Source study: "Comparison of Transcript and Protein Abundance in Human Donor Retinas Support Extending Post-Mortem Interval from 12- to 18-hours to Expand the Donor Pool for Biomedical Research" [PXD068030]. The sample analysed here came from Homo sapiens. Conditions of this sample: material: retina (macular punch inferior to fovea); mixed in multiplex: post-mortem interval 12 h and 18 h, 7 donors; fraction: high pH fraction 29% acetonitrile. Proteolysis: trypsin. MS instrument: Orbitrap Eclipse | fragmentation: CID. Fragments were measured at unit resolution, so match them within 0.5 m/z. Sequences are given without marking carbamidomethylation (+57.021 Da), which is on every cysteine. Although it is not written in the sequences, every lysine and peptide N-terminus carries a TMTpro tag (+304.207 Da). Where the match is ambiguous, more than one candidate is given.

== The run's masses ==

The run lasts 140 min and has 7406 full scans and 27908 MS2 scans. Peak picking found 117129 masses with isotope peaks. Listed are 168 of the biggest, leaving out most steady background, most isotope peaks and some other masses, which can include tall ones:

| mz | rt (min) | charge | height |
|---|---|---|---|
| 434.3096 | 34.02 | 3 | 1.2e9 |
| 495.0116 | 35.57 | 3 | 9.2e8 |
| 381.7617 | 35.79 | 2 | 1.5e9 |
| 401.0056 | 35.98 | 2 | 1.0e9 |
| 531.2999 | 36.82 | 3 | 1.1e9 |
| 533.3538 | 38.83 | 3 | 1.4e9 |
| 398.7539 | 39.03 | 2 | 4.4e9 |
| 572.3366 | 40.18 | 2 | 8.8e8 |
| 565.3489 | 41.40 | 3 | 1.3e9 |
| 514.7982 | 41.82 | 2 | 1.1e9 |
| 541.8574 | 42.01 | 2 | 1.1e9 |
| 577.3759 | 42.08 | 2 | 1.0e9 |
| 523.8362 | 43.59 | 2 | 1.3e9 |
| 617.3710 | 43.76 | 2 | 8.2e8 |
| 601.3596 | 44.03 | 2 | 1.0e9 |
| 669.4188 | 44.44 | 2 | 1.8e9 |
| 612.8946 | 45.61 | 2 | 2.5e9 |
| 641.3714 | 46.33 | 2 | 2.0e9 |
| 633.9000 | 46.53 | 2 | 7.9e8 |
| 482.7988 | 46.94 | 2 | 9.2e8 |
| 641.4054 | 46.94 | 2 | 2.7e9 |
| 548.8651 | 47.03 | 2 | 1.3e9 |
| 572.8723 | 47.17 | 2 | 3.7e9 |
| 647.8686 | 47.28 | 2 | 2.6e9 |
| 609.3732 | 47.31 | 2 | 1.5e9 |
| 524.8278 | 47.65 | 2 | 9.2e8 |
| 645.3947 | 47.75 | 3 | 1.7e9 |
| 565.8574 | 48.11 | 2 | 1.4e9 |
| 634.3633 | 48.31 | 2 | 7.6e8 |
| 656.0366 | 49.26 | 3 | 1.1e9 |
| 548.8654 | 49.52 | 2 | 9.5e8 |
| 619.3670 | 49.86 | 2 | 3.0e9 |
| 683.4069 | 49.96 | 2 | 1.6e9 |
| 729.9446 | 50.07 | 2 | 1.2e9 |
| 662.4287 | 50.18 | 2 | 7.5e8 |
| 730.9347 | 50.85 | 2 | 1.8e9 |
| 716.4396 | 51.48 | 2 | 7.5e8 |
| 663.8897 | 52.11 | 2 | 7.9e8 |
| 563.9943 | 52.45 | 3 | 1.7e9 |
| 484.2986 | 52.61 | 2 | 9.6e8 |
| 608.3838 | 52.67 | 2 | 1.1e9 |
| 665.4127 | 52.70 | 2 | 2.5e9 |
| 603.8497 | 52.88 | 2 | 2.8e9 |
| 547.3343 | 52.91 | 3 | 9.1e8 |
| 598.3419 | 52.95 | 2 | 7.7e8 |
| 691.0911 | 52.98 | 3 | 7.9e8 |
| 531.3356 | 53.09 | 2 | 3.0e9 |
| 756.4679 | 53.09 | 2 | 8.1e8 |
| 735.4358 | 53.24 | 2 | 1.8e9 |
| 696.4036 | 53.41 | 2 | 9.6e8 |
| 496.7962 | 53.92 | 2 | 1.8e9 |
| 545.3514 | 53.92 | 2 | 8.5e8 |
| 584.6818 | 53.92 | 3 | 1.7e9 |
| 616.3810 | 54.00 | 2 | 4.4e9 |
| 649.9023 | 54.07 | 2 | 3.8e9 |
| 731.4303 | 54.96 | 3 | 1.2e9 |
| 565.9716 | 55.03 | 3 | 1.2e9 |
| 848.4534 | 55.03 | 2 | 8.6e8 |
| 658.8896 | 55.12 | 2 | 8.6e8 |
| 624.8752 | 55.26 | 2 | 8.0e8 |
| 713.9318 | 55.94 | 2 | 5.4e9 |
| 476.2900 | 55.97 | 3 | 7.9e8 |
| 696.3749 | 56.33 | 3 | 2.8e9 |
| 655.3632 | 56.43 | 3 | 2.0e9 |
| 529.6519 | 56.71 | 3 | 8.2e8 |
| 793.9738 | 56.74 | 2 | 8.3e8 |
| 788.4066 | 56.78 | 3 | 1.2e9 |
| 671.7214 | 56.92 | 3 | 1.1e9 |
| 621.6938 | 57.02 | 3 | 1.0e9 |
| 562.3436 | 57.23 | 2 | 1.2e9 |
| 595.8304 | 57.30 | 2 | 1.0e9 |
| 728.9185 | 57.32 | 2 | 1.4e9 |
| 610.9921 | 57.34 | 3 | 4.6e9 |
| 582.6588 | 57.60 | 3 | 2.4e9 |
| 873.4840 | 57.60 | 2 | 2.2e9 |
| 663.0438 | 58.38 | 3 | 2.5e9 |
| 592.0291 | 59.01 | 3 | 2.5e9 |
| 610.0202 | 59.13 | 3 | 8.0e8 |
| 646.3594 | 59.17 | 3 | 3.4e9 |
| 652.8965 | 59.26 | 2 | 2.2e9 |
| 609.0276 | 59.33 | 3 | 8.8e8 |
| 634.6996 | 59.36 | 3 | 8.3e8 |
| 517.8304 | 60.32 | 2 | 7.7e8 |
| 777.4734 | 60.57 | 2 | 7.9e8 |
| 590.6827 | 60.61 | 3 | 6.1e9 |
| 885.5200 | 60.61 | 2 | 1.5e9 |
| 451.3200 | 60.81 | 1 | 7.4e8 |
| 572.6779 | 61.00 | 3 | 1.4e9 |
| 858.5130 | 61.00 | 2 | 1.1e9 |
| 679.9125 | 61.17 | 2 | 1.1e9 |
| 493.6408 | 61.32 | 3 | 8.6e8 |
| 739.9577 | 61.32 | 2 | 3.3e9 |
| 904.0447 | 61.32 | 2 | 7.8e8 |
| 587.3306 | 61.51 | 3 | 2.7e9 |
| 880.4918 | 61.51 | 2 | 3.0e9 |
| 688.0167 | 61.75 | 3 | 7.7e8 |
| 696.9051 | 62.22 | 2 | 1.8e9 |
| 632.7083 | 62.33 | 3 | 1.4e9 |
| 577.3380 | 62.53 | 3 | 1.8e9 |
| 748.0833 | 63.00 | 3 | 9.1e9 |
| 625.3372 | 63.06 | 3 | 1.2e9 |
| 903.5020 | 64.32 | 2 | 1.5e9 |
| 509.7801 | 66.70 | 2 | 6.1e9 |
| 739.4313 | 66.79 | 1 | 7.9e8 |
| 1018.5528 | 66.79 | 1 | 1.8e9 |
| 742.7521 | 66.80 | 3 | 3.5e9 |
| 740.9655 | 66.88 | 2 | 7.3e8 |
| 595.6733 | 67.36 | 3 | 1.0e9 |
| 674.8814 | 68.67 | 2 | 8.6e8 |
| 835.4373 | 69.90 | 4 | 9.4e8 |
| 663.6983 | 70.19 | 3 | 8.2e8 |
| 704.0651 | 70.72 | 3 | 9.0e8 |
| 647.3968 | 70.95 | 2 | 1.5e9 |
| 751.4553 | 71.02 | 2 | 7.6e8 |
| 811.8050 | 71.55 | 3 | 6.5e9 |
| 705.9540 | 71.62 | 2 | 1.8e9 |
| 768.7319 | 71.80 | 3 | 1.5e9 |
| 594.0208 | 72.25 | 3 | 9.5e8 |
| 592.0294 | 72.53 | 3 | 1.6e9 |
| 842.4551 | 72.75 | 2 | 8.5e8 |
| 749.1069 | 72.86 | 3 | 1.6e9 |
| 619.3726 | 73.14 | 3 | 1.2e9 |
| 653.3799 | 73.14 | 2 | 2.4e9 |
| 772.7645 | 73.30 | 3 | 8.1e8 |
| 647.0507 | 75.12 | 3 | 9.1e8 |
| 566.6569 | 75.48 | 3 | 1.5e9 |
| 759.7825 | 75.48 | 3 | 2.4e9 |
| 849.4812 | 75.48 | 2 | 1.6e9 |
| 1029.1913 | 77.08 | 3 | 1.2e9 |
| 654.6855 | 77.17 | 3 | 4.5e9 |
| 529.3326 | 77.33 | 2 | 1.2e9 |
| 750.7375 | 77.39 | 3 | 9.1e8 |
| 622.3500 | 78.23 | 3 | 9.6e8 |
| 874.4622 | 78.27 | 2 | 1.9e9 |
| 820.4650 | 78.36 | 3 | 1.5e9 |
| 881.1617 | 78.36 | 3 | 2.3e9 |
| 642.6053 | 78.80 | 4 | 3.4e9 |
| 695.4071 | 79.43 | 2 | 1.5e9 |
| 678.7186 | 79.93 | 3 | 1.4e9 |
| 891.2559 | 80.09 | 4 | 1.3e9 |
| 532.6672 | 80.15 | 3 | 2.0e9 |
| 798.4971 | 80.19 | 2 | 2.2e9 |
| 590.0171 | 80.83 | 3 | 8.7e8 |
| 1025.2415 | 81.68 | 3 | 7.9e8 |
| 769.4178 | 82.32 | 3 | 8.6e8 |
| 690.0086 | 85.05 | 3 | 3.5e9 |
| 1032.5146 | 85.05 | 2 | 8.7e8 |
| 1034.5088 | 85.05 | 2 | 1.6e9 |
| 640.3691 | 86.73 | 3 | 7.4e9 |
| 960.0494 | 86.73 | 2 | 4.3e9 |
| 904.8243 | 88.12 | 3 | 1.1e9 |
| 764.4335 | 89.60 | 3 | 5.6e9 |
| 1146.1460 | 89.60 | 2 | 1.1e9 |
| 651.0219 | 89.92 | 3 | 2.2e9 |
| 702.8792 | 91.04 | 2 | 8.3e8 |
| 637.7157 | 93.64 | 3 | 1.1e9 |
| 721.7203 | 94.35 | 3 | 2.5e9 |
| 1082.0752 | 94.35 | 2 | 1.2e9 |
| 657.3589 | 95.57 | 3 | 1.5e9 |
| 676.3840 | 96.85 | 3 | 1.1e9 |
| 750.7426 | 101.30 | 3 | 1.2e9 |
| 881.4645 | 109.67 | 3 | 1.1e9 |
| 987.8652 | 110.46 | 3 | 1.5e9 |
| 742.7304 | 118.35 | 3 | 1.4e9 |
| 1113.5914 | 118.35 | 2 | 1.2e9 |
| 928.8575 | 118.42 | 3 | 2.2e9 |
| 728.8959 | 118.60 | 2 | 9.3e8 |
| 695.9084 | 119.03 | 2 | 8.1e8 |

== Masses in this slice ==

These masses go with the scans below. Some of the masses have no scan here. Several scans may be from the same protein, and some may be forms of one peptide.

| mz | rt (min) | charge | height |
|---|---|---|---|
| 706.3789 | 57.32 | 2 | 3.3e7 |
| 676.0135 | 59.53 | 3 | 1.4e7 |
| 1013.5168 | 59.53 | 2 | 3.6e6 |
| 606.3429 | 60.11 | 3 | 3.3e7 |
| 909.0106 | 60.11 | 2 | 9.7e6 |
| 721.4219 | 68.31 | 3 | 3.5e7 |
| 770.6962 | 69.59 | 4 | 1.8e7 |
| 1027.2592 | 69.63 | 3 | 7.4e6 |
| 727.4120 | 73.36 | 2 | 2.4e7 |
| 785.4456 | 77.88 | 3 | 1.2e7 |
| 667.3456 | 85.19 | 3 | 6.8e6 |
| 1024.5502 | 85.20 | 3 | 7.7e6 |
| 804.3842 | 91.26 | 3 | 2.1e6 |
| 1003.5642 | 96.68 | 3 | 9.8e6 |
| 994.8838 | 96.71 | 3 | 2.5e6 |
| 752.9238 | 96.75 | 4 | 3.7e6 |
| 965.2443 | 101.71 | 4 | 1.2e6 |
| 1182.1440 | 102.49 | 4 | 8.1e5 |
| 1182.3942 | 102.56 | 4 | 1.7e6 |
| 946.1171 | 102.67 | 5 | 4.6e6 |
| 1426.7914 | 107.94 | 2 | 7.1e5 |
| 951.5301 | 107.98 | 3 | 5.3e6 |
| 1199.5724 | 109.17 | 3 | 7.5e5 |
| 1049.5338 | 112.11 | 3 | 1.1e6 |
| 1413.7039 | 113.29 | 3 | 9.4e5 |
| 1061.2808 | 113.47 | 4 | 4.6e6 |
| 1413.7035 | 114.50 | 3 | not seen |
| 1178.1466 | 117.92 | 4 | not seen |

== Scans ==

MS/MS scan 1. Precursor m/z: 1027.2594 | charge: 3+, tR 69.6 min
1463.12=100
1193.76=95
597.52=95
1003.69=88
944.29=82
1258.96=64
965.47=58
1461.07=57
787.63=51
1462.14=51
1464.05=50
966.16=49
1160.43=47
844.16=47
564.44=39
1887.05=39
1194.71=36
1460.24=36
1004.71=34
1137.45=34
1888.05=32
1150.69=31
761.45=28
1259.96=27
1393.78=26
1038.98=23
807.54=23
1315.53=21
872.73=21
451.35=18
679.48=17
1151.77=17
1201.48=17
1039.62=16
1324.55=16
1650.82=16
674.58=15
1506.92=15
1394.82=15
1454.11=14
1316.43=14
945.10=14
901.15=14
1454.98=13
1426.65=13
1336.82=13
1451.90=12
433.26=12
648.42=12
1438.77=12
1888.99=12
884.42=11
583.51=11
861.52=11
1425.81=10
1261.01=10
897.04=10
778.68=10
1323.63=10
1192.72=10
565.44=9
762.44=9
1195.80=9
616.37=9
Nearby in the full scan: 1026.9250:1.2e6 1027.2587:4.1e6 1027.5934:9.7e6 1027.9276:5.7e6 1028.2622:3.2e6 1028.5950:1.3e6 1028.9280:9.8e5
Ion assignments: 451.35 = y1 +K; 564.44 = y2 +L; 679.48 = y3 +D; 807.54 = y4 +Q; 1003.69 = y6 +PV; 1150.69 = y7 +F; 1336.82 = y9 +GE; 1393.78 = y10 +G; 1506.92 = y11 +L; 1887.05 = y15; 944.29 = y15++; 1160.43 = y16++ +K; 1324.55 = y19++ +QSI; 433.26 = b1 +Q; 648.42 = b3 +QS; 761.45 = b4 +I; 1193.76 = b5 +K; 597.52 = b5++; 674.58 = b7++ +PG; 787.63 = b9++ +PE; 844.16 = b10++ +L; 872.73 = b11++ +G; 901.15 = b12++ +G; 965.47 = b13++ +E; 1038.98 = b14++ +F; 1137.45 = b16++ +PV; 1201.48 = b17++ +Q; 1258.96 = b18++ +D; 1315.53 = b19++ or y19-H2O++; 565.44 = y2 isotope; 762.44 = b4 isotope; 1004.71 = y6 isotope; 1151.77 = y7 isotope; 1194.71 = b5 isotope; 1394.82 = y10 isotope; 1888.05 = y15 isotope
Best candidate: QQSIKPGPELGGEFPVQDLK
How sure: 0.99
Lower-ranked matches: none in contention
Source protein: MAP kinase-activating death domain protein (MADD, Q8WXG6)

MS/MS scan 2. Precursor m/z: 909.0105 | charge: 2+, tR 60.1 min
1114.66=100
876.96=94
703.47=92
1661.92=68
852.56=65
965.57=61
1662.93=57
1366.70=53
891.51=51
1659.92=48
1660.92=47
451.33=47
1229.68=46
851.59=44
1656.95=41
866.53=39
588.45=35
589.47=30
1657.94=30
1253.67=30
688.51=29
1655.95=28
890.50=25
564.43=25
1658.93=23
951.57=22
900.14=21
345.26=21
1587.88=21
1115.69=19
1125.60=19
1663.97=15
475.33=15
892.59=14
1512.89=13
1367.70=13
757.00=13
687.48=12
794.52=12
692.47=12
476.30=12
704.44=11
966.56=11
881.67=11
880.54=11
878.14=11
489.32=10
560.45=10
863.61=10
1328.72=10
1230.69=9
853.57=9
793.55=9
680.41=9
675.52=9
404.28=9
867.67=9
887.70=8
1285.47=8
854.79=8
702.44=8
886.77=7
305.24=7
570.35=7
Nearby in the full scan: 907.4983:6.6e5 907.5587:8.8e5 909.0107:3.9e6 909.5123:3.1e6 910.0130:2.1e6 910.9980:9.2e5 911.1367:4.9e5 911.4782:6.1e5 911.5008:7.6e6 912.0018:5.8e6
Ion assignments: 451.33 = y1 +K; 564.43 = y2 +L; 692.47 = y3 +Q; 852.56 = y4 +C; 951.57 = y5 +V; 1114.66 = y6 +Y; 1229.68 = y7 +D; 1328.72 = y8 +V; 489.32 = b2 +PS; 588.45 = b3 +V; 703.47 = b4 +D; 866.53 = b5 +Y; 965.57 = b6 +V; 1125.60 = b7 +C; 1253.67 = b8 +Q; 1366.70 = b9 +L; 570.35 = b3-H2O; 560.45 = a3; 675.52 = y3-NH3 or a4; 900.14 = parent-H2O++; 704.44 = b4 isotope; 853.57 = y4 isotope; 867.67 = b5 isotope; 966.56 = b6 isotope; 1115.69 = y6 isotope; 1230.69 = y7 isotope; 1367.70 = b9 isotope
Best candidate: PSVDYVCQLK
How sure: 0.99
Lower-ranked matches: none in contention
Source protein: Glutathione S-transferase LANCL1 (LANCL1, O43813)

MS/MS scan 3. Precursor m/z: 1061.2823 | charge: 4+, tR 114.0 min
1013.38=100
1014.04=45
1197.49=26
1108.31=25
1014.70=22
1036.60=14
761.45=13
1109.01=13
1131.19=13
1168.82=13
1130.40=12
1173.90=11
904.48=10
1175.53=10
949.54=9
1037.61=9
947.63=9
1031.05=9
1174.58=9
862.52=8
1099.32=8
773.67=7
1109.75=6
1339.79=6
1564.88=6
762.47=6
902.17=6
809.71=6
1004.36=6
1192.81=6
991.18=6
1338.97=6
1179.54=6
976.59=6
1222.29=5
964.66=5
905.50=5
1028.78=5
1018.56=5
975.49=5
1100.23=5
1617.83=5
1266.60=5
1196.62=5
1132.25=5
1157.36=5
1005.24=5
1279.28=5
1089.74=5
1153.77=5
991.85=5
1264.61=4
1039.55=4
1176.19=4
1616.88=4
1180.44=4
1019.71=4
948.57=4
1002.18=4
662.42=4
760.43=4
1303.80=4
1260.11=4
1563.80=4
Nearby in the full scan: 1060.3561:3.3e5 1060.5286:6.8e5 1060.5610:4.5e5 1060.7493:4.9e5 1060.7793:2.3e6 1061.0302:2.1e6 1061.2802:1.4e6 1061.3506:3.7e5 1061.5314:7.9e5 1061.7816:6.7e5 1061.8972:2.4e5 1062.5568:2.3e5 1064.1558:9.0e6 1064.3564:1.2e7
Ion assignments: 760.43 = y6; 904.48 = y8 +GS; 975.49 = y9 +A; 1616.88 = y15; 964.66 = y18++ +PTL; 1013.38 = y19++ +P; 1130.40 = y21++ +FS; 1173.90 = y22++ +S; 662.42 = b3 +DIE; 761.45 = b4 +V; 862.52 = b5 +T; 949.54 = b6 +S; 1036.60 = b7 +S; 1563.80 = b12; 947.63 = b15++ +GCL; 1108.31 = b18++ +SFS; 1018.56 = b7-H2O; 762.47 = b4 isotope; 905.50 = y8 isotope; 1037.61 = b7 isotope; 1617.83 = y15 isotope
Best candidate: DIEVTSSPDDSIGCLSFSPPTLPGNFLIAGSWANDVR selected as M+3
How sure: 0.85
Lower-ranked matches: none in contention
Source protein: mRNA export factor RAE1 (RAE1, P78406)

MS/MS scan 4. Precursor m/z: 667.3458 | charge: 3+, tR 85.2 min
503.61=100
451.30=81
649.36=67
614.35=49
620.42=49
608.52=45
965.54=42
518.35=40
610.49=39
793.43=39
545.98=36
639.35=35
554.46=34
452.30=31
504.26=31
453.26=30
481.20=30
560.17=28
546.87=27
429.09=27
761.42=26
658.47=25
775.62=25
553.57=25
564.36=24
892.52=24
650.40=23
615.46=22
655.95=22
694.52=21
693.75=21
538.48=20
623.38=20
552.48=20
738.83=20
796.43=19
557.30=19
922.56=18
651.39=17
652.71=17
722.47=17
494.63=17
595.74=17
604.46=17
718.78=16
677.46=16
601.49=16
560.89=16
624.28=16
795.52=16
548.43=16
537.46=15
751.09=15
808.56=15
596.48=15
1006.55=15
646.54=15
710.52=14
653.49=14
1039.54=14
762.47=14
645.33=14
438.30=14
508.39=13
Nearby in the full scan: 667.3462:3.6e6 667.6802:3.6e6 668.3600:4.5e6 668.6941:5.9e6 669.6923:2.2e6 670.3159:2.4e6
Ion assignments: 557.30 = y5; 614.35 = y6 +G; 761.42 = y7 +F; 965.54 = y9 +GF; 922.56 = b5; 620.42 = b8++ +IGF; 722.47 = b10++ +FG; 751.09 = b11++ +G; 564.36 = a2; 808.56 = b12++ or b4; 615.46 = y6 isotope; 762.47 = y7 isotope
Best candidate: WTSENIGFFGGDPLR
How sure: 0.90
Lower-ranked matches: none in contention
Source protein: Neuroligin-1 (NLGN1, Q8N2Q7)

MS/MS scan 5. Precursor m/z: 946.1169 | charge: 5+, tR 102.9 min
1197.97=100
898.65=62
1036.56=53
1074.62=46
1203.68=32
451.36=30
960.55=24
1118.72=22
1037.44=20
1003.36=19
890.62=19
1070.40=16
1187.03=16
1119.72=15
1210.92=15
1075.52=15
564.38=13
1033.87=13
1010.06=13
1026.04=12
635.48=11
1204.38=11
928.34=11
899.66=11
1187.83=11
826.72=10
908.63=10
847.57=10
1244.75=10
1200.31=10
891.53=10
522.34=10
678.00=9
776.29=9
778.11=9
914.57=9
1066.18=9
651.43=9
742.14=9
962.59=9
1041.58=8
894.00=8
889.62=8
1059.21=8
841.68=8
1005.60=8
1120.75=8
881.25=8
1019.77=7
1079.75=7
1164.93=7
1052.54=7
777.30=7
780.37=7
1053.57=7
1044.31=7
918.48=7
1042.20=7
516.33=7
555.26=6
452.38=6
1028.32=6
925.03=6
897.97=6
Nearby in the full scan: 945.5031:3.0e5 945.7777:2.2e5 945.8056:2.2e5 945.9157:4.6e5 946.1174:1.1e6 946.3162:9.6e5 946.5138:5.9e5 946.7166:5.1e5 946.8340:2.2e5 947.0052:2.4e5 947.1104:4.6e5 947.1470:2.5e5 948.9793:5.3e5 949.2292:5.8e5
Ion assignments: 451.36 = y1 +K; 564.38 = y2 +L; 635.48 = y3 +A; 1118.72 = y8; 826.72 = y10++ +TK; 1164.93 = y16++; 1041.58 = b6; 678.00 = b9++ +AEL; 742.14 = b10++ +Q; 841.68 = b12++ +AQ; 897.97 = b13++ +I; 1203.68 = b26+++; 889.62 = y6-NH3; 452.38 = y1 isotope; 1119.72 = y8 isotope
Best candidate: VHEEEIAELQAQIQYAQISVEM[Oxidation]DVTKPDLSAALK selected as M+1
How sure: 0.85
Lower-ranked matches: none in contention
Source protein: Neurofilament light polypeptide (NEFL, P07196)

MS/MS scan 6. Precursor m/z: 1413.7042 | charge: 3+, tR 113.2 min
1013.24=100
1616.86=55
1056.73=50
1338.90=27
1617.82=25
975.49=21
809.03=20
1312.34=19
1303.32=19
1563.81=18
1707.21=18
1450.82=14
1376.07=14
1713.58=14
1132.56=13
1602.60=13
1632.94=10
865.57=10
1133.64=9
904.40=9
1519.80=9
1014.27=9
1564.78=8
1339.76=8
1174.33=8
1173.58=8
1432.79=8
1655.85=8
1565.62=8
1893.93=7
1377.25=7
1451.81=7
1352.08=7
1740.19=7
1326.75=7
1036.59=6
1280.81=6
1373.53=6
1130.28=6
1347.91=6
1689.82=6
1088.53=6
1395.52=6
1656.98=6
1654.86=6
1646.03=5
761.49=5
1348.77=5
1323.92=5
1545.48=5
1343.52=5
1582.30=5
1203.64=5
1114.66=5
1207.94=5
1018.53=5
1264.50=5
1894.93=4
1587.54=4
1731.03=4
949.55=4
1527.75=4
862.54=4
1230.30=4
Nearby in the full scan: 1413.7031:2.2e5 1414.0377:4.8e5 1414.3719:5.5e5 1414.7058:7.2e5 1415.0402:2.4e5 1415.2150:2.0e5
Ion assignments: 904.40 = y8; 975.49 = y9 +A; 1088.53 = y10 +I; 1519.80 = y14; 1616.86 = y15 +P; 809.03 = y15++; 865.57 = y16++ +L; 1013.24 = y19++ +PPT; 1056.73 = y20++ +S; 1130.28 = y21++ +F; 1173.58 = y22++ +S; 1230.30 = y23++ +L; 1338.90 = y25++ +GC; 1602.60 = y30++; 1646.03 = y31++ +S; 761.49 = b4; 862.54 = b5 +T; 949.55 = b6 +S; 1036.59 = b7 +S; 1450.82 = b11; 1563.81 = b12 +I; 1893.93 = b15 +GCL; 1312.34 = b22++; 1632.94 = b28++; 1018.53 = b7-H2O; 1432.79 = b11-H2O; 1303.32 = b22-H2O++; 1451.81 = b11 isotope; 1564.78 = b12 isotope; 1617.82 = y15 isotope; 1894.93 = b15 isotope
Best candidate: DIEVTSSPDDSIGCLSFSPPTLPGNFLIAGSWANDVR
How sure: 0.99
Lower-ranked matches: none in contention
Source protein: mRNA export factor RAE1 (RAE1, P78406)

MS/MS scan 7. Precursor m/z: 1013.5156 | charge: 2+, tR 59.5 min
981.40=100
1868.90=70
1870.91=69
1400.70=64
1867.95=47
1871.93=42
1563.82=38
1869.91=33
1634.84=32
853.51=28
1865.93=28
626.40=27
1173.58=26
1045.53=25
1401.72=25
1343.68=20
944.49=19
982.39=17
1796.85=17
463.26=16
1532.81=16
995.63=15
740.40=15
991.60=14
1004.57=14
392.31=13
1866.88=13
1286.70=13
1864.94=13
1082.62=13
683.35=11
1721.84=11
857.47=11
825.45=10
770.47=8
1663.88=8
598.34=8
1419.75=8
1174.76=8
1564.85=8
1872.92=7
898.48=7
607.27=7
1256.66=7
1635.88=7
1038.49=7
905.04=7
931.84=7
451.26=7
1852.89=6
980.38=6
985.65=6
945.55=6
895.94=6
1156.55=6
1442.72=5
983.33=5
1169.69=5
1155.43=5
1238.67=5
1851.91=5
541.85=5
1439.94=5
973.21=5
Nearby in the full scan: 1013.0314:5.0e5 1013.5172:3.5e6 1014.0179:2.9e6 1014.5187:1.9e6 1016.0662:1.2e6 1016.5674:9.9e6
Ion assignments: 607.27 = y5; 770.47 = y6 +Y; 857.47 = y7 +S; 944.49 = y8 +S; 1045.53 = y9 +T; 1173.58 = y10 +Q; 1286.70 = y11 +L; 1343.68 = y12 +G; 1400.70 = y13 +G; 1563.82 = y14 +Y; 1634.84 = y15 +A; 392.31 = b1 +S; 463.26 = b2 +A; 626.40 = b3 +Y; 683.35 = b4 +G; 740.40 = b5 +G; 853.51 = b6 +L; 981.40 = b7 +Q; 1082.62 = b8 +T; 1169.69 = b9 +S; 1256.66 = b10 +S; 1419.75 = b11 +Y; 1532.81 = b12 +L; 1663.88 = b13 +M; 1851.91 = b15 +ST; 1155.43 = y10-H2O; 1156.55 = y10-NH3; 1238.67 = b10-H2O; 598.34 = a3; 825.45 = a6; 1004.57 = parent-H2O++; 945.55 = y8 isotope; 982.39 = b7 isotope; 1174.76 = y10 isotope; 1564.85 = y14 isotope; 1852.89 = b15 isotope
Best candidate: SAYGGLQTSSYLMSTR
How sure: 0.99
Lower-ranked matches: none in contention
Source protein: Neurofilament light polypeptide (NEFL, P07196)

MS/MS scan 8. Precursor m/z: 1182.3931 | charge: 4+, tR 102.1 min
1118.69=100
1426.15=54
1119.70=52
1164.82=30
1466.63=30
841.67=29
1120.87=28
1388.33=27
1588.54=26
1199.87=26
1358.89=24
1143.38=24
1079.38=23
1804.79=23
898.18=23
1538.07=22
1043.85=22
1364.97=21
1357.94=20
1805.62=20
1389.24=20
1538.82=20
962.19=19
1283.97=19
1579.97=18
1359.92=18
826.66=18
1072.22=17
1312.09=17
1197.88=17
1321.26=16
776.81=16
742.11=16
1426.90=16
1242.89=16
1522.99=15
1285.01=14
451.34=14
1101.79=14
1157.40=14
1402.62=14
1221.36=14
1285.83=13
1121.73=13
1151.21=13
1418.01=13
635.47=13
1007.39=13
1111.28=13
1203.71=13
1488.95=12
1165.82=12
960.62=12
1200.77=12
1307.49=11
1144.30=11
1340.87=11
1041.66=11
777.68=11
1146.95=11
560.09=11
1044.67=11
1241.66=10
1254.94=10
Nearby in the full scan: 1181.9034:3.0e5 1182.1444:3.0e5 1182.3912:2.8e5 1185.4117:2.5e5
Ion assignments: 451.34 = y1 +K; 635.47 = y3 +AL; 1118.69 = y8; 560.09 = y8++; 826.66 = y10++ +TK; 1164.82 = y16++; 1221.36 = y17++ +I; 1402.62 = y20++ +YAQ; 1466.63 = y21++ +Q; 1522.99 = y22++ +I; 1041.66 = b6; 1241.66 = b8 +AE; 742.11 = b10++ +LQ; 841.67 = b12++ +AQ; 898.18 = b13++ +I; 962.19 = b14++ +Q; 1043.85 = b15++ +Y; 1079.38 = b16++ +A; 1143.38 = b17++ +Q; 1199.87 = b18++ +I; 1538.07 = b24++; 1588.54 = b25++ +T; 1804.79 = b26++ +K; 1340.87 = b30+++; 1388.33 = b32+++ +AA; 1426.15 = b33+++ +L; 1119.70 = y8 isotope
Best candidate: VHEEEIAELQAQIQYAQISVEM[Oxidation]DVTKPDLSAALK selected as M+1
How sure: 0.70
Lower-ranked matches: VHEEEIAELQAQIQYAQ[Deamidated]ISVEM[Oxidation]DVTKPDLSAALK (0.10)
Either deamidation, or the instrument picked a heavier isotope.
Source protein: Neurofilament light polypeptide (NEFL, P07196), if the peptide is right

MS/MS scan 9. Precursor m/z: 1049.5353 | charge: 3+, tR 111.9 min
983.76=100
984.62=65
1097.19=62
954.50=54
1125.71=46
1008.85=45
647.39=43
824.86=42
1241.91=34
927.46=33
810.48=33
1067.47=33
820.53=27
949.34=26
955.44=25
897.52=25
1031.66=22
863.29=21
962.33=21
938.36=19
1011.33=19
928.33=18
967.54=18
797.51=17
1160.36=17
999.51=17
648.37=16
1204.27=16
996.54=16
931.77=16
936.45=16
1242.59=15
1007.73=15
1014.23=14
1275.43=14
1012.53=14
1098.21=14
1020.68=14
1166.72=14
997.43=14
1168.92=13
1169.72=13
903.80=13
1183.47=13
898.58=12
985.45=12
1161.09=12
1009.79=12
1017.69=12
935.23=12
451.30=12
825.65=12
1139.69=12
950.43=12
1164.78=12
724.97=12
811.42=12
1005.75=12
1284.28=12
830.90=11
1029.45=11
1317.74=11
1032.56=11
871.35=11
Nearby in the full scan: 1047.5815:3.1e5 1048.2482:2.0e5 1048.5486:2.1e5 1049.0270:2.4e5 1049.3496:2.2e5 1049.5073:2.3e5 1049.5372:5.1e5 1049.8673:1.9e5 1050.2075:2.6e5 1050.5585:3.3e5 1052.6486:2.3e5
Ion assignments: 647.39 = y5; 810.48 = y6 +Y; 897.52 = y7 +S; 954.50 = y8 +G; 1067.47 = y9 +L; 820.53 = b4; 927.46 = b13++; 1097.19 = b16++ +LLL; 1125.71 = b17++ +G; 1031.66 = b15-H2O++; 1241.91 = b19-H2O++; 983.76 = b14++ or b5; 648.37 = y5 isotope; 811.42 = y6 isotope; 898.58 = y7 isotope; 955.44 = y8 isotope
Best candidate: CLEIYPQQADAMELLLGSYPEFVR
How sure: 0.90
Lower-ranked matches: none in contention
Source protein: Ribosomal oxygenase 1 (RIOX1, Q9H6W3)

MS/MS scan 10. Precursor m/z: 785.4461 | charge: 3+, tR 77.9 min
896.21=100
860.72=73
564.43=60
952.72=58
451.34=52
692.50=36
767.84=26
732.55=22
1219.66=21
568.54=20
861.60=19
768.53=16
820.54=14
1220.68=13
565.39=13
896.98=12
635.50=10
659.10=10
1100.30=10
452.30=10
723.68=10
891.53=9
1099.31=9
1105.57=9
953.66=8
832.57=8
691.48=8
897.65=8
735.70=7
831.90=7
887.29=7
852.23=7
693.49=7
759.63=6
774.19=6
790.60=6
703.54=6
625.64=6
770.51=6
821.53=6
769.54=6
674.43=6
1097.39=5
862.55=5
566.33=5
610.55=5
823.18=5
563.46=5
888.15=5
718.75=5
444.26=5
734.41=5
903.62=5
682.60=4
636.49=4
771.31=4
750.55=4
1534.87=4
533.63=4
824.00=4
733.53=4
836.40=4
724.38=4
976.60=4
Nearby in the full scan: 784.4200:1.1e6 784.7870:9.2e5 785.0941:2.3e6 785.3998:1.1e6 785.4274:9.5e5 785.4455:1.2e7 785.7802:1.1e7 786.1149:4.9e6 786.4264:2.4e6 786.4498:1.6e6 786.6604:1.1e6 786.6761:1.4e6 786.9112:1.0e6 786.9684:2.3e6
Ion assignments: 451.34 = y1 +K; 564.43 = y2 +L; 635.50 = y3 +A; 692.50 = y4 +G; 820.54 = y5 +Q; 891.53 = y6 +A; 568.54 = y8++ +PF; 691.48 = b4; 790.60 = b5 +V; 976.60 = b7 +AD; 1105.57 = b8 +E; 1219.66 = b9 +N; 610.55 = b9++; 659.10 = b10++ +P; 732.55 = b11++ +F; 1534.87 = b12 +A; 767.84 = b12++; 860.72 = b14++ +QG; 896.21 = b15++ +A; 952.72 = b16++ +L; 723.68 = b11-H2O++; 452.30 = y1 isotope; 565.39 = y2 isotope; 636.49 = y3 isotope; 693.49 = y4 isotope; 821.53 = y5 isotope; 1220.68 = b9 isotope
Best candidate: SVSLVADENPFAQGALK
How sure: 0.99
Lower-ranked matches: none in contention
Source protein: Gelsolin (GSN, P06396)

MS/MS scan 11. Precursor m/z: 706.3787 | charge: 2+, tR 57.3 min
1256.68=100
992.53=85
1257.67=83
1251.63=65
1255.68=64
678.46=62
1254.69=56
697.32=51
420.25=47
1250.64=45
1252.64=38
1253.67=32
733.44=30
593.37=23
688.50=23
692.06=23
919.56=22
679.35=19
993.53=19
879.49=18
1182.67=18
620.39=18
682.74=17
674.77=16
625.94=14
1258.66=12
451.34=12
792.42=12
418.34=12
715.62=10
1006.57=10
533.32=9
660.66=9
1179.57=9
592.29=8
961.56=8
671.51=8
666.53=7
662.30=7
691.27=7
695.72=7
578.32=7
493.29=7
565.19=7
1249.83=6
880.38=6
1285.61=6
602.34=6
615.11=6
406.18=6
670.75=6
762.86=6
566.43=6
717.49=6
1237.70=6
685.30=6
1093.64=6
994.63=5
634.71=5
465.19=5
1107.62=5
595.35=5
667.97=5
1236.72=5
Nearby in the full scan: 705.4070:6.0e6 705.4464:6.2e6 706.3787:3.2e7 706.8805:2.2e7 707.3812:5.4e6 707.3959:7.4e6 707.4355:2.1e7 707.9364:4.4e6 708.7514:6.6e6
Ion assignments: 406.18 = y4; 493.29 = y5 +S; 679.35 = y6 +W; 792.42 = y7 +I; 879.49 = y8 +S; 992.53 = y9 +L; 420.25 = b1 +D; 533.32 = b2 +L; 620.39 = b3 +S; 733.44 = b4 +I; 919.56 = b5 +W; 1006.57 = b6 +S; 1093.64 = b7 +S; 1237.70 = b9 +GS; 662.30 = y6-NH3; 602.34 = b3-H2O; 592.29 = a3; 697.32 = parent-H2O++; 880.38 = y8 isotope; 993.53 = y9 isotope
Best candidate: DLSIWSSGSR
How sure: 0.99
Lower-ranked matches: none in contention
Source protein: MAP kinase-activating death domain protein (MADD, Q8WXG6)

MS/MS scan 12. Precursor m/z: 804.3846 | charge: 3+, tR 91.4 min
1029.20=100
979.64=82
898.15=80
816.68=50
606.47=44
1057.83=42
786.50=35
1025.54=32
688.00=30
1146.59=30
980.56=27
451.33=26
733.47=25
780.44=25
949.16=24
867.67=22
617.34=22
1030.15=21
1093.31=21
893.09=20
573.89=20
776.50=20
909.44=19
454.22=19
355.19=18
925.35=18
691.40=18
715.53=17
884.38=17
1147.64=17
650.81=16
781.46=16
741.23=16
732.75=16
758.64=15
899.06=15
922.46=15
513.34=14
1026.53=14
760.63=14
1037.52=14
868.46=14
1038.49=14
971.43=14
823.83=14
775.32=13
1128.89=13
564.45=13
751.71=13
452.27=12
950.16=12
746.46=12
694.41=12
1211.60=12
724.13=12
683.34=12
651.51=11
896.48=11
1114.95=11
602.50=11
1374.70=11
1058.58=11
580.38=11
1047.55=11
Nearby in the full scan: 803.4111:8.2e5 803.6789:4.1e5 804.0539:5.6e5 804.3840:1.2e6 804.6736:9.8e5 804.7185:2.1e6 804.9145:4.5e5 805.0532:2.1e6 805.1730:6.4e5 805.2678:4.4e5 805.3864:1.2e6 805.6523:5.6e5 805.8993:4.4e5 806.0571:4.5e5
Ion assignments: 355.19 = y4; 454.22 = y5 +V; 617.34 = y6 +Y; 780.44 = y7 +Y; 909.44 = y8 +E; 1037.52 = y9 +Q; 758.64 = y12++ +EWY; 602.50 = b3 +SPL; 733.47 = b4 +M; 896.48 = b5 +Y; 1025.54 = b6 +E; 1211.60 = b7 +W; 606.47 = b7++; 1374.70 = b8 +Y; 688.00 = b8++; 816.68 = b10++ +QE; 898.15 = b11++ +Y; 979.64 = b12++ +Y; 1029.20 = b13++ +V; 1057.83 = b14++ +G; 1093.31 = b15++ +A; 1128.89 = b16++ +A; 781.46 = y7 isotope; 1026.53 = b6 isotope
Best candidate: SPLMYEWYQEYYVGAAH
How sure: 0.90
Lower-ranked matches: none in contention
Source protein: Glutathione S-transferase LANCL1 (LANCL1, O43813)

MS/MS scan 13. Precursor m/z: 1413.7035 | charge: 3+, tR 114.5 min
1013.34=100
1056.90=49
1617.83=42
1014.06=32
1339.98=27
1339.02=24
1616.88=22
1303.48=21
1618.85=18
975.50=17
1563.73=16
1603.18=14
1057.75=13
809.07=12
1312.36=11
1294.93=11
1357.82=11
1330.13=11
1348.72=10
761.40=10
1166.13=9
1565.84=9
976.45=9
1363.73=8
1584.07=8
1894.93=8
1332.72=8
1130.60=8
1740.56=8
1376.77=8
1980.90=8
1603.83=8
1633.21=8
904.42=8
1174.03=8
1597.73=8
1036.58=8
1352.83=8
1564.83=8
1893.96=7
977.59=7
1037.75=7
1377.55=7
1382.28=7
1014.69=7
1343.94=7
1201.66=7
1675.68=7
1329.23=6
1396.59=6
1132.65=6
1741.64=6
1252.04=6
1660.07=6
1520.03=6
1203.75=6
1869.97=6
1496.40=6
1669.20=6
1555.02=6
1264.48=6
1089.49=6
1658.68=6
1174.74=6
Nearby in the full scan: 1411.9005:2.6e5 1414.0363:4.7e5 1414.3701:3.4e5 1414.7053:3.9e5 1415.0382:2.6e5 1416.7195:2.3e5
The same precursor as scan 6. The peaks in common include that scan's b22++, y8, y9, y15, y15++, y19++, y20++ and y25++.
Ion assignments: 904.42 = y8; 975.50 = y9 +A; 1201.66 = y11 +LI; 1348.72 = y12 +F; 1616.88 = y15 +PGN; 809.07 = y15++; 1013.34 = y19++; 1056.90 = y20++ +S; 1339.02 = y25++; 1496.40 = y28++ +DSI; 761.40 = b4; 1036.58 = b7 +TSS; 1363.73 = b10 +PDD; 1563.73 = b12 +SI; 1893.96 = b15 +GCL; 1980.90 = b16 +S; 1312.36 = b22++; 1740.56 = b31++; 1330.13 = y25-NH3++ or y25-H2O++; 976.45 = y9 isotope; 1564.83 = b12 isotope; 1894.93 = b15 isotope
Best candidate: DIEVTSSPDDSIGCLSFSPPTLPGNFLIAGSWANDVR
How sure: 0.90
Lower-ranked matches: none in contention
Source protein: mRNA export factor RAE1 (RAE1, P78406)

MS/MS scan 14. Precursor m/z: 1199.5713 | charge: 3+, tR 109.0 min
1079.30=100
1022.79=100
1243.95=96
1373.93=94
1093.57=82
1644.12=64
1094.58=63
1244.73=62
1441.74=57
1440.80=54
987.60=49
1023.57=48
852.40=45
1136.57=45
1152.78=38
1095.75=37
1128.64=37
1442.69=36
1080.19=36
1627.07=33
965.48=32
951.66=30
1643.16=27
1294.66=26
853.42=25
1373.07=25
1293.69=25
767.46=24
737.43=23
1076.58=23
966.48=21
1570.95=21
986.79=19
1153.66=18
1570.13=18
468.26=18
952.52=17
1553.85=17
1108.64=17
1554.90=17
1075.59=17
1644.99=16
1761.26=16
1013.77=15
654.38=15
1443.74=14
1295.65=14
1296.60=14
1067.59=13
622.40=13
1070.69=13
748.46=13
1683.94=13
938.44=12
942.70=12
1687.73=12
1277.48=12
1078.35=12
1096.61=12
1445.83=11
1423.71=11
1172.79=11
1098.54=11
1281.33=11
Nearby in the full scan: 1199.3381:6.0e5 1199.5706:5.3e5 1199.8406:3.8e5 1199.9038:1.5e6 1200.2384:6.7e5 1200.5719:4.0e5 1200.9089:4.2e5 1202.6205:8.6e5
Ion assignments: 622.40 = y5; 737.43 = y6 +D; 852.40 = y7 +D; 965.48 = y8 +L; 1093.57 = y9 +Q; 1293.69 = y11 +TV; 1440.80 = y12 +F; 1553.85 = y13 +I; 1078.35 = y20++; 468.26 = b1 +Y; 654.38 = b2 +W; 767.46 = b3 +L; 938.44 = b5 +GN; 1067.59 = b6 +E; 951.66 = b14++; 1022.79 = b16++ +AA; 1079.30 = b17++ +I; 1152.78 = b18++ +F; 1373.07 = b22++; 1570.13 = b25++ +DDY; 1075.59 = y9-H2O; 1076.58 = y9-NH3; 1423.71 = y12-NH3; 942.70 = b14-H2O++; 853.42 = y7 isotope; 966.48 = y8 isotope; 1094.58 = y9 isotope; 1441.74 = y12 isotope; 1554.90 = y13 isotope
Best candidate: YWLGNECSQDESGAAAIFTVQLDDYLNGR
How sure: 0.99
Lower-ranked matches: none in contention
Source protein: Gelsolin (GSN, P06396)

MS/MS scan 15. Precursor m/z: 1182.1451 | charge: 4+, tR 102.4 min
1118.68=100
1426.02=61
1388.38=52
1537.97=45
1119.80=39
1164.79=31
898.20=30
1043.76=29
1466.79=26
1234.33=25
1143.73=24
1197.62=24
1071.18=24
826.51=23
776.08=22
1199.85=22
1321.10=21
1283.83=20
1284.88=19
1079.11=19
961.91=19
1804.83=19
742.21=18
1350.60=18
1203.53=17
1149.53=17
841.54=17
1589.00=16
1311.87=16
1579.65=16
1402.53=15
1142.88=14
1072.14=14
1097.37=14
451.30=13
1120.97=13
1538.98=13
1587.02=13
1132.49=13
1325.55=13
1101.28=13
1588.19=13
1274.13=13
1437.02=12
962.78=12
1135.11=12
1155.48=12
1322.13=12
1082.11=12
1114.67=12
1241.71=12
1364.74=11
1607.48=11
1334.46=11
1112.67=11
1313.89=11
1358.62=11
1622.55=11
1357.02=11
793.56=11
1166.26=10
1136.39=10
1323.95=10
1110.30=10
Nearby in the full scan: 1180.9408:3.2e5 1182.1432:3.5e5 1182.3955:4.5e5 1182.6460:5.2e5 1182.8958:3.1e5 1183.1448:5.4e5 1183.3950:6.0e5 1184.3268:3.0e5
Ion assignments: 451.30 = y1 +K; 793.56 = y5; 1118.68 = y8 +PDL; 776.08 = y9++ +K; 826.51 = y10++ +T; 1164.79 = y16++; 1321.10 = y19++ +AQI; 1402.53 = y20++ +Y; 1466.79 = y21++ +Q; 1587.02 = y23++ +QI; 1622.55 = y24++ +A; 1082.11 = y24+++; 1112.67 = b7; 1241.71 = b8 +E; 742.21 = b10++ +LQ; 841.54 = b12++ +AQ; 898.20 = b13++ +I; 1043.76 = b15++ +QY; 1079.11 = b16++ +A; 1199.85 = b18++ +QI; 1537.97 = b24++; 1804.83 = b26++ +TK; 1203.53 = b26+++; 1274.13 = b28+++ +PD; 1388.38 = b32+++; 1426.02 = b33+++ +L; 1234.33 = b19-H2O++; 1283.83 = b20-H2O++; 1311.87 = b29+++ or y19-H2O++; 1119.80 = y8 isotope
Best candidate: VHEEEIAELQAQIQYAQISVEM[Oxidation]DVTKPDLSAALK
How sure: 0.99
Lower-ranked matches: none in contention
Source protein: Neurofilament light polypeptide (NEFL, P07196)

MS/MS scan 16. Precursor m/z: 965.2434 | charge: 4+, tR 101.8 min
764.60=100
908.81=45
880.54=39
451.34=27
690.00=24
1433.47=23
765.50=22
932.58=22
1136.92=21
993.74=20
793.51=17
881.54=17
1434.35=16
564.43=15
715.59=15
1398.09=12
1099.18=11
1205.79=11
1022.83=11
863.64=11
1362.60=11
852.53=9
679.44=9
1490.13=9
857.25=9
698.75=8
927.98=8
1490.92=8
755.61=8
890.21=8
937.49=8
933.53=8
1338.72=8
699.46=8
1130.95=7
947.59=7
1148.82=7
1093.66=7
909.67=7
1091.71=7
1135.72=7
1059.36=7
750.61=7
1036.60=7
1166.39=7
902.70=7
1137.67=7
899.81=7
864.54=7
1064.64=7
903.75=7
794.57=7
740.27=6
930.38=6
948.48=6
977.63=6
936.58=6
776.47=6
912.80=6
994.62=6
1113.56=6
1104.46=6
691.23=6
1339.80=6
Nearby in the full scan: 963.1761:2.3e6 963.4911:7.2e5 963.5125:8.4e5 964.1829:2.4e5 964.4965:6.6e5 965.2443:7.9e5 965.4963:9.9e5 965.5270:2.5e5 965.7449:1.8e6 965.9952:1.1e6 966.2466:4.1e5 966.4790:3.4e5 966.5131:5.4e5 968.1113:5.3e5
Ion assignments: 451.34 = y1 +K; 564.43 = y2 +L; 679.44 = y3 +D; 793.51 = y4 +N; 880.54 = y5 +S; 993.74 = y6 +I; 1064.64 = y7 +A; 1135.72 = y8 +A; 1166.39 = y19++; 698.75 = b10++; 764.60 = b11++ +M; 977.63 = b15++; 1398.09 = b23++; 1433.47 = b24++ +A; 1490.13 = b25++ +I; 776.47 = y4-NH3; 715.59 = b11-H3PO4++; 1362.60 = b22++ or y22-H2O++; 794.57 = y4 isotope; 881.54 = y5 isotope; 994.62 = y6 isotope
Best candidate: RSYSSSSGS[Phospho]LMPSLENLDLSQVAAISNDLK
How sure: 0.30
Lower-ranked matches: RSY[Phospho]SSSSGSLMPSLENLDLSQVAAISNDLK (0.15); RSYSSSS[Phospho]GSLMPSLENLDLSQVAAISNDLK (0.10); RSYSSS[Phospho]SGSLMPSLENLDLSQVAAISNDLK (0.10)
The site of the modification is ambiguous.
Source protein: Neurofilament light polypeptide (NEFL, P07196), if the peptide is right

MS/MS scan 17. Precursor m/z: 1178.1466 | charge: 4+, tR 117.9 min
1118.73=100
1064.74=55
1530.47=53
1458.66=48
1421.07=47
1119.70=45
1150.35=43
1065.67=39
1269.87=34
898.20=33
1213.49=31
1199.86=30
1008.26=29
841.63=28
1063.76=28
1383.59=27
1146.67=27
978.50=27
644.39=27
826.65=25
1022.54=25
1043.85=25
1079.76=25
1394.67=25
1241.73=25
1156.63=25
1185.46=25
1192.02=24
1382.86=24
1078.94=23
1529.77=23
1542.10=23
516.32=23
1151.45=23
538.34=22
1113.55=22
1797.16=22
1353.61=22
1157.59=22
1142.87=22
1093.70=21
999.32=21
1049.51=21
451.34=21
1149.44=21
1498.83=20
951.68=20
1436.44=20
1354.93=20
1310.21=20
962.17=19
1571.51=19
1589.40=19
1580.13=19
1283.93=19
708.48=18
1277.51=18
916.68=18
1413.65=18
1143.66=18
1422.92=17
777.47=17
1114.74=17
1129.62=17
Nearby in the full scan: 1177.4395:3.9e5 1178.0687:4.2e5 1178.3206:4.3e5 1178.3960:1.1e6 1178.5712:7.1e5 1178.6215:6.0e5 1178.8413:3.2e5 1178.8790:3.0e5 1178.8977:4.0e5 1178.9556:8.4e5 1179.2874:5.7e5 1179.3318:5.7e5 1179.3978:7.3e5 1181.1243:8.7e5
Compared with scan 15, this peptide measures about 15.99 Da lighter. The peaks in common include scan 15's b8, b12++, b13++, b15++, b18++, y1, y8 and y10++. Shifted by that mass, divided by the ion's charge: that scan's b24++ to 1529.77, b32+++ to 1382.86, y16++ to 1156.63, y20++ to 1394.67, y21++ to 1458.66.
Ion assignments: 451.34 = y1 +K; 1118.73 = y8; 826.65 = y10++ +TK; 999.32 = y13++ +MDV; 1063.76 = y14++ +E; 1156.63 = y16++ +SV; 1213.49 = y17++ +I; 1277.51 = y18++ +Q; 1394.67 = y20++ +YA; 1458.66 = y21++ +Q; 1436.44 = y33+++; 1241.73 = b8; 777.47 = b11++ +LQA; 841.63 = b12++ +Q; 898.20 = b13++ +I; 962.17 = b14++ +Q; 1043.85 = b15++ +Y; 1199.86 = b18++ +AQI; 1422.92 = b22++; 1529.77 = b24++ +DV; 1580.13 = b25++ +T; 1382.86 = b32+++; 1571.51 = b25-H2O++; 1119.70 = y8 isotope
Best candidate: VHEEEIAELQAQIQYAQISVEMDVTKPDLSAALK
How sure: 0.99
Lower-ranked matches: none in contention
Source protein: Neurofilament light polypeptide (NEFL, P07196)

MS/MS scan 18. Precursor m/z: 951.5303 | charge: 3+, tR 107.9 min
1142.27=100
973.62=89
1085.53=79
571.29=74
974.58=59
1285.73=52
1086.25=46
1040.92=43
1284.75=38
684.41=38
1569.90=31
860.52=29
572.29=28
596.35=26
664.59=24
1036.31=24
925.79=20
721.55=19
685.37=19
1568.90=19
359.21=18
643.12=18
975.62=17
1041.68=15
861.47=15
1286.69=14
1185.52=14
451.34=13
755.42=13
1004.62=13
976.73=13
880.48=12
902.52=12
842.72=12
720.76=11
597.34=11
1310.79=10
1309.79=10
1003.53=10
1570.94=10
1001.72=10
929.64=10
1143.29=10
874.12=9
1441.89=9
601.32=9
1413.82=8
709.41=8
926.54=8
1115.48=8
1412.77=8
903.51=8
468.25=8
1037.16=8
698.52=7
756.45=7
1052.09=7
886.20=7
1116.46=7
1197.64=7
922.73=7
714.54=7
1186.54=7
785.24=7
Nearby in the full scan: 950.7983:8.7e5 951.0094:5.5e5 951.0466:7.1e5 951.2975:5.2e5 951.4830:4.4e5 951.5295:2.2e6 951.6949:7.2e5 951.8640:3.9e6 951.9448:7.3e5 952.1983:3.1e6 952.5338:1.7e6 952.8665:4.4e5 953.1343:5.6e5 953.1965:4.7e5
Ion assignments: 359.21 = y3 +PSR; 571.29 = y5 +PD; 684.41 = y6 +L; 755.42 = y7 +A; 902.52 = y8 +F; 1003.53 = y9 +T; 1284.75 = y12 +PAL; 643.12 = y12++; 1412.77 = y13 +Q; 860.52 = b5; 973.62 = b6 +L; 664.59 = b9++ +PQE; 1568.90 = b11 +LQ; 785.24 = b11++; 925.79 = b14++ +PAL; 1085.53 = b17++ +TFA; 1309.79 = b9-H2O; 1310.79 = b9-NH3; 1040.92 = b16-H2O++; 572.29 = y5 isotope; 685.37 = y6 isotope; 756.45 = y7 isotope; 861.47 = b5 isotope; 903.51 = y8 isotope; 974.58 = b6 isotope; 1413.82 = y13 isotope
Best candidate: VDIEVLPQELQPALTFALPDPSR
How sure: 0.99
Lower-ranked matches: none in contention
Source protein: MAP kinase-activating death domain protein (MADD, Q8WXG6)

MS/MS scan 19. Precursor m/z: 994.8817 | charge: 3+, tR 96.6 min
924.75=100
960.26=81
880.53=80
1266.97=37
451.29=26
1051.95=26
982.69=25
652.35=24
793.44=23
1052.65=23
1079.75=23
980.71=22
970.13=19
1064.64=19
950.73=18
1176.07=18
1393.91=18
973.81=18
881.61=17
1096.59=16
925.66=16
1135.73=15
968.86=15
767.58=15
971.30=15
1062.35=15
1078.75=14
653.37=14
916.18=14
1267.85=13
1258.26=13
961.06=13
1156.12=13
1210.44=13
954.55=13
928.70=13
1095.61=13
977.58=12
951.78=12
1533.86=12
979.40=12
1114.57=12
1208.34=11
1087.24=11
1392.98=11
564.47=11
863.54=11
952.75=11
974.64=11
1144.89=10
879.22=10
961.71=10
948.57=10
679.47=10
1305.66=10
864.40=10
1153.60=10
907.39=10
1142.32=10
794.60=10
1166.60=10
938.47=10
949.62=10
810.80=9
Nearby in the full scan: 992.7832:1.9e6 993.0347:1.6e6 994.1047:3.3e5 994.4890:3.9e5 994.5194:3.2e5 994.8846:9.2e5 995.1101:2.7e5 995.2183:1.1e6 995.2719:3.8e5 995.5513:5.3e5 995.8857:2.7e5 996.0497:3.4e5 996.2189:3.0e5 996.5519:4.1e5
Ion assignments: 451.29 = y1 +K; 564.47 = y2 +L; 679.47 = y3 +D; 793.44 = y4 +N; 880.53 = y5 +S; 1064.64 = y7 +AI; 1135.73 = y8 +A; 1166.60 = y19++; 652.35 = b3 +SLM[Oxidation]; 1305.66 = b9; 1533.86 = b11 +DL; 767.58 = b11++; 924.75 = b14++ +SQV; 960.26 = b15++ +A; 1095.61 = b18++ +AIS; 1210.44 = b20++ +ND; 1266.97 = b21++ +L; 794.60 = y4 isotope; 881.61 = y5 isotope
Best candidate: SLM[Oxidation]PSLENLDLSQVAAISNDLK
How sure: 0.98
Lower-ranked matches: none in contention
Source protein: Neurofilament light polypeptide (NEFL, P07196)

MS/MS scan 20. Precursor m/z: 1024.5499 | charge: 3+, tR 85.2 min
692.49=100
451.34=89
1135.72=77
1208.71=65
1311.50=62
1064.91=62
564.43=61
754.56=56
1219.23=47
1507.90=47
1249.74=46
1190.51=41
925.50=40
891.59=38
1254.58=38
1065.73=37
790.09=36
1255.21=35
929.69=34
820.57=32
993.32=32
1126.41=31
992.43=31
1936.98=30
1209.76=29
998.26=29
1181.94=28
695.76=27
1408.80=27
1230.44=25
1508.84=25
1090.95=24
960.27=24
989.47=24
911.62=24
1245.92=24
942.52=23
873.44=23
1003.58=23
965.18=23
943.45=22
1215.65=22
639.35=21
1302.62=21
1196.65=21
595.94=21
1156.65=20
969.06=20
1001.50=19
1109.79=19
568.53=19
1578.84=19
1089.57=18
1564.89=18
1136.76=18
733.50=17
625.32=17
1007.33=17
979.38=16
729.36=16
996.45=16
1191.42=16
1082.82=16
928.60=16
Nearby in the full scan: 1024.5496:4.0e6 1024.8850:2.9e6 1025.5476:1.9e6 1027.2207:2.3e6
Relative to scan 10, this peptide measures about 717.31 Da heavier. The peaks in common include scan 10's y1, y2, y4, y5, y6 and y8++. Moved by the same mass, divided by the ion's charge: scan 10's b4 to 1408.80 (b12 here), b5 to 1507.90 (b13 here), b9 to 1936.98 (b17 here), b9++ to 969.06 (b17++ here), b12++ to 1126.41 (b20++ here).
Ion assignments: 451.34 = y1 +K; 564.43 = y2 +L; 692.49 = y4 +GA; 820.57 = y5 +Q; 891.59 = y6 +A; 1135.72 = y8 +PF; 568.53 = y8++; 1249.74 = y9 +N; 625.32 = y9++; 1564.89 = y12 +ADE; 733.50 = b5; 1208.71 = b10; 1408.80 = b12 +SL; 1507.90 = b13 +V; 754.56 = b13++; 1578.84 = b14 +A; 790.09 = b14++; 1936.98 = b17 +DEN; 969.06 = b17++; 1126.41 = b20++ +PFA; 1190.51 = b21++ +Q; 1219.23 = b22++ +G; 1254.58 = b23++ +A; 1311.50 = b24++ +L; 1196.65 = y21-H2O++; 960.27 = b17-H2O++; 1245.92 = b23-H2O++; 873.44 = b7-H2O or y6-H2O; 1090.95 = b19++ or y18++; 1136.76 = y8 isotope; 1209.76 = b10 isotope; 1508.84 = b13 isotope
Best candidate: VSNGAGTMSVSLVADENPFAQGALK
How sure: 0.99
Lower-ranked matches: none in contention
Source protein: Gelsolin (GSN, P06396)

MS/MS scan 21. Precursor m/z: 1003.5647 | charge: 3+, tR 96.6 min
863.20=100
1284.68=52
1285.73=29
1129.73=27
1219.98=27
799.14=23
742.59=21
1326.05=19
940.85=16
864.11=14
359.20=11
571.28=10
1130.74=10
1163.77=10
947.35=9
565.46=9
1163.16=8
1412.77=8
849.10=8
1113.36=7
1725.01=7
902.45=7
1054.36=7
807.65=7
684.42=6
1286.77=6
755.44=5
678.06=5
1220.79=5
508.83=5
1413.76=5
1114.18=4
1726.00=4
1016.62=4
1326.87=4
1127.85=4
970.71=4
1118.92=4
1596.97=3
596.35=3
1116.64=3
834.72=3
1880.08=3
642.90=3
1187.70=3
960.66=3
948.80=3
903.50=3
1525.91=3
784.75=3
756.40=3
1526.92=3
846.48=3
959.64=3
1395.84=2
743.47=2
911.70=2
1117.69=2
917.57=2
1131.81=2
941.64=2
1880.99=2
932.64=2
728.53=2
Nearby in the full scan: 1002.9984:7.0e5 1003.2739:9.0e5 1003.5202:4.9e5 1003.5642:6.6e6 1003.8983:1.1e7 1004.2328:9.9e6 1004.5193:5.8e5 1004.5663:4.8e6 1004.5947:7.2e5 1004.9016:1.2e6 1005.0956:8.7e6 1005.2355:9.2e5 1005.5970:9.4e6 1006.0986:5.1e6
Against scan 18, this peptide measures about 156.10 Da heavier. Recurring here: that scan's y3, y5, y6, y7, y8, y12, y12++ and y13. Moved by the same mass, divided by the ion's charge: that scan's b5 to 1016.62 (b6 here), b6 to 1129.73 (b7 here), b9++ to 742.59 (b10++ here), b11 to 1725.01 (b12 here), b11++ to 863.20 (b12++ here).
Ion assignments: 359.20 = y3 +PSR; 571.28 = y5 +PD; 684.42 = y6 +L; 755.44 = y7 +A; 902.45 = y8 +F; 1116.64 = y10 +LT; 1187.70 = y11 +A; 1284.68 = y12 +P; 642.90 = y12++; 1412.77 = y13 +Q; 1525.91 = y14 +L; 1880.08 = y17 +PQE; 940.85 = y17++; 917.57 = b5; 1016.62 = b6 +V; 508.83 = b6++; 1129.73 = b7 +L; 565.46 = b7++; 678.06 = b9++ +PQ; 742.59 = b10++ +E; 1596.97 = b11 +L; 799.14 = b11++; 1725.01 = b12 +Q; 863.20 = b12++; 911.70 = b13++ +P; 947.35 = b14++ +A; 1054.36 = b16++ +LT; 1127.85 = b17++ +F; 1163.16 = b18++ +A; 1219.98 = b19++ +L; 1326.05 = b21++ +PD; 756.40 = y7 isotope; 903.50 = y8 isotope; 1117.69 = y10 isotope; 1130.74 = b7 isotope; 1285.73 = y12 isotope; 1413.76 = y13 isotope; 1526.92 = y14 isotope; 1726.00 = b12 isotope; 1880.99 = y17 isotope
Best candidate: RVDIEVLPQELQPALTFALPDPSR
How sure: 0.99
Lower-ranked matches: none in contention
Source protein: MAP kinase-activating death domain protein (MADD, Q8WXG6)

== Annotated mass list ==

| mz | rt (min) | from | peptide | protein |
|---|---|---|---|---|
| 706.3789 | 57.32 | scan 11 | DLSIWSSGSR | MADD |
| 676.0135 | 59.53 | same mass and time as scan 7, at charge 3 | SAYGGLQTSSYLMSTR | NEFL |
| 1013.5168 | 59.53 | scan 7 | SAYGGLQTSSYLMSTR | NEFL |
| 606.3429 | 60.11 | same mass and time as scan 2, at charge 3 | PSVDYVCQLK | LANCL1 |
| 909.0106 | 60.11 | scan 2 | PSVDYVCQLK | LANCL1 |
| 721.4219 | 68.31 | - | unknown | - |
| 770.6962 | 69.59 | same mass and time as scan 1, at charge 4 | QQSIKPGPELGGEFPVQDLK | MADD |
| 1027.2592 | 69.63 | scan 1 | QQSIKPGPELGGEFPVQDLK | MADD |
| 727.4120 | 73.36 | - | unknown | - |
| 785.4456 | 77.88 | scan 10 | SVSLVADENPFAQGALK | GSN |
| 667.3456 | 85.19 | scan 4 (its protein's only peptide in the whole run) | WTSENIGFFGGDPLR | NLGN1 (rests on one peptide) |
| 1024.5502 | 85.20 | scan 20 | VSNGAGTMSVSLVADENPFAQGALK | GSN |
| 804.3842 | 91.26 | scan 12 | SPLMYEWYQEYYVGAAH | LANCL1 |
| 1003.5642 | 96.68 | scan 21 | RVDIEVLPQELQPALTFALPDPSR | MADD |
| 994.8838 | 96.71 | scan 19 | SLM[Oxidation]PSLENLDLSQVAAISNDLK | NEFL |
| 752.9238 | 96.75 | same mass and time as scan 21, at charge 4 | RVDIEVLPQELQPALTFALPDPSR | MADD |
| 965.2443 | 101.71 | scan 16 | RSYSSSSGS[Phospho]LMPSLENLDLSQVAAISNDLK (only a guess) | NEFL, if the peptide is right |
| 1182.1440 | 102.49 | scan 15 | VHEEEIAELQAQIQYAQISVEM[Oxidation]DVTKPDLSAALK | NEFL |
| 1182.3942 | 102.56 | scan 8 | VHEEEIAELQAQIQYAQISVEM[Oxidation]DVTKPDLSAALK selected as M+1 (uncertain) | NEFL, if the peptide is right |
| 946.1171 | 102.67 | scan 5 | VHEEEIAELQAQIQYAQISVEM[Oxidation]DVTKPDLSAALK selected as M+1 | NEFL |
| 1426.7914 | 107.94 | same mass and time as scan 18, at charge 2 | VDIEVLPQELQPALTFALPDPSR | MADD |
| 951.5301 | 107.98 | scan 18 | VDIEVLPQELQPALTFALPDPSR | MADD |
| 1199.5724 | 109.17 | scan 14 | YWLGNECSQDESGAAAIFTVQLDDYLNGR | GSN |
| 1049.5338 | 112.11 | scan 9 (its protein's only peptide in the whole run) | CLEIYPQQADAMELLLGSYPEFVR | RIOX1 (rests on one peptide) |
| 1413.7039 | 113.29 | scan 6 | DIEVTSSPDDSIGCLSFSPPTLPGNFLIAGSWANDVR | RAE1 |
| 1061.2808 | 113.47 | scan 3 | DIEVTSSPDDSIGCLSFSPPTLPGNFLIAGSWANDVR selected as M+3 | RAE1 |
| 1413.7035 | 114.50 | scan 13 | DIEVTSSPDDSIGCLSFSPPTLPGNFLIAGSWANDVR | RAE1 |
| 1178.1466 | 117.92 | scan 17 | VHEEEIAELQAQIQYAQISVEMDVTKPDLSAALK | NEFL |

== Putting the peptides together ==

- Scans 1, 11, 18 and 21: 4 peptides of MAP kinase-activating death domain protein (MADD, Q8WXG6). These scans cover residues 266-289, 1427-1436 and 1533-1552 of its 1647 residues.
- Scans 2 and 12: 2 peptides of Glutathione S-transferase LANCL1 (LANCL1, O43813). These scans cover residues 203-219 and 246-255 of its 399 residues.
- Scans 5, 7, 15, 17 and 19: 3 peptides of Neurofilament light polypeptide (NEFL, P07196). These scans cover residues 63-84, 226-259 and 422-437 of its 543 residues. Scans 8 and 16 may belong here too.
- Scans 10, 14 and 20: 3 peptides of Gelsolin (GSN, P06396). These scans cover residues 114-142 and 303-327 of its 782 residues.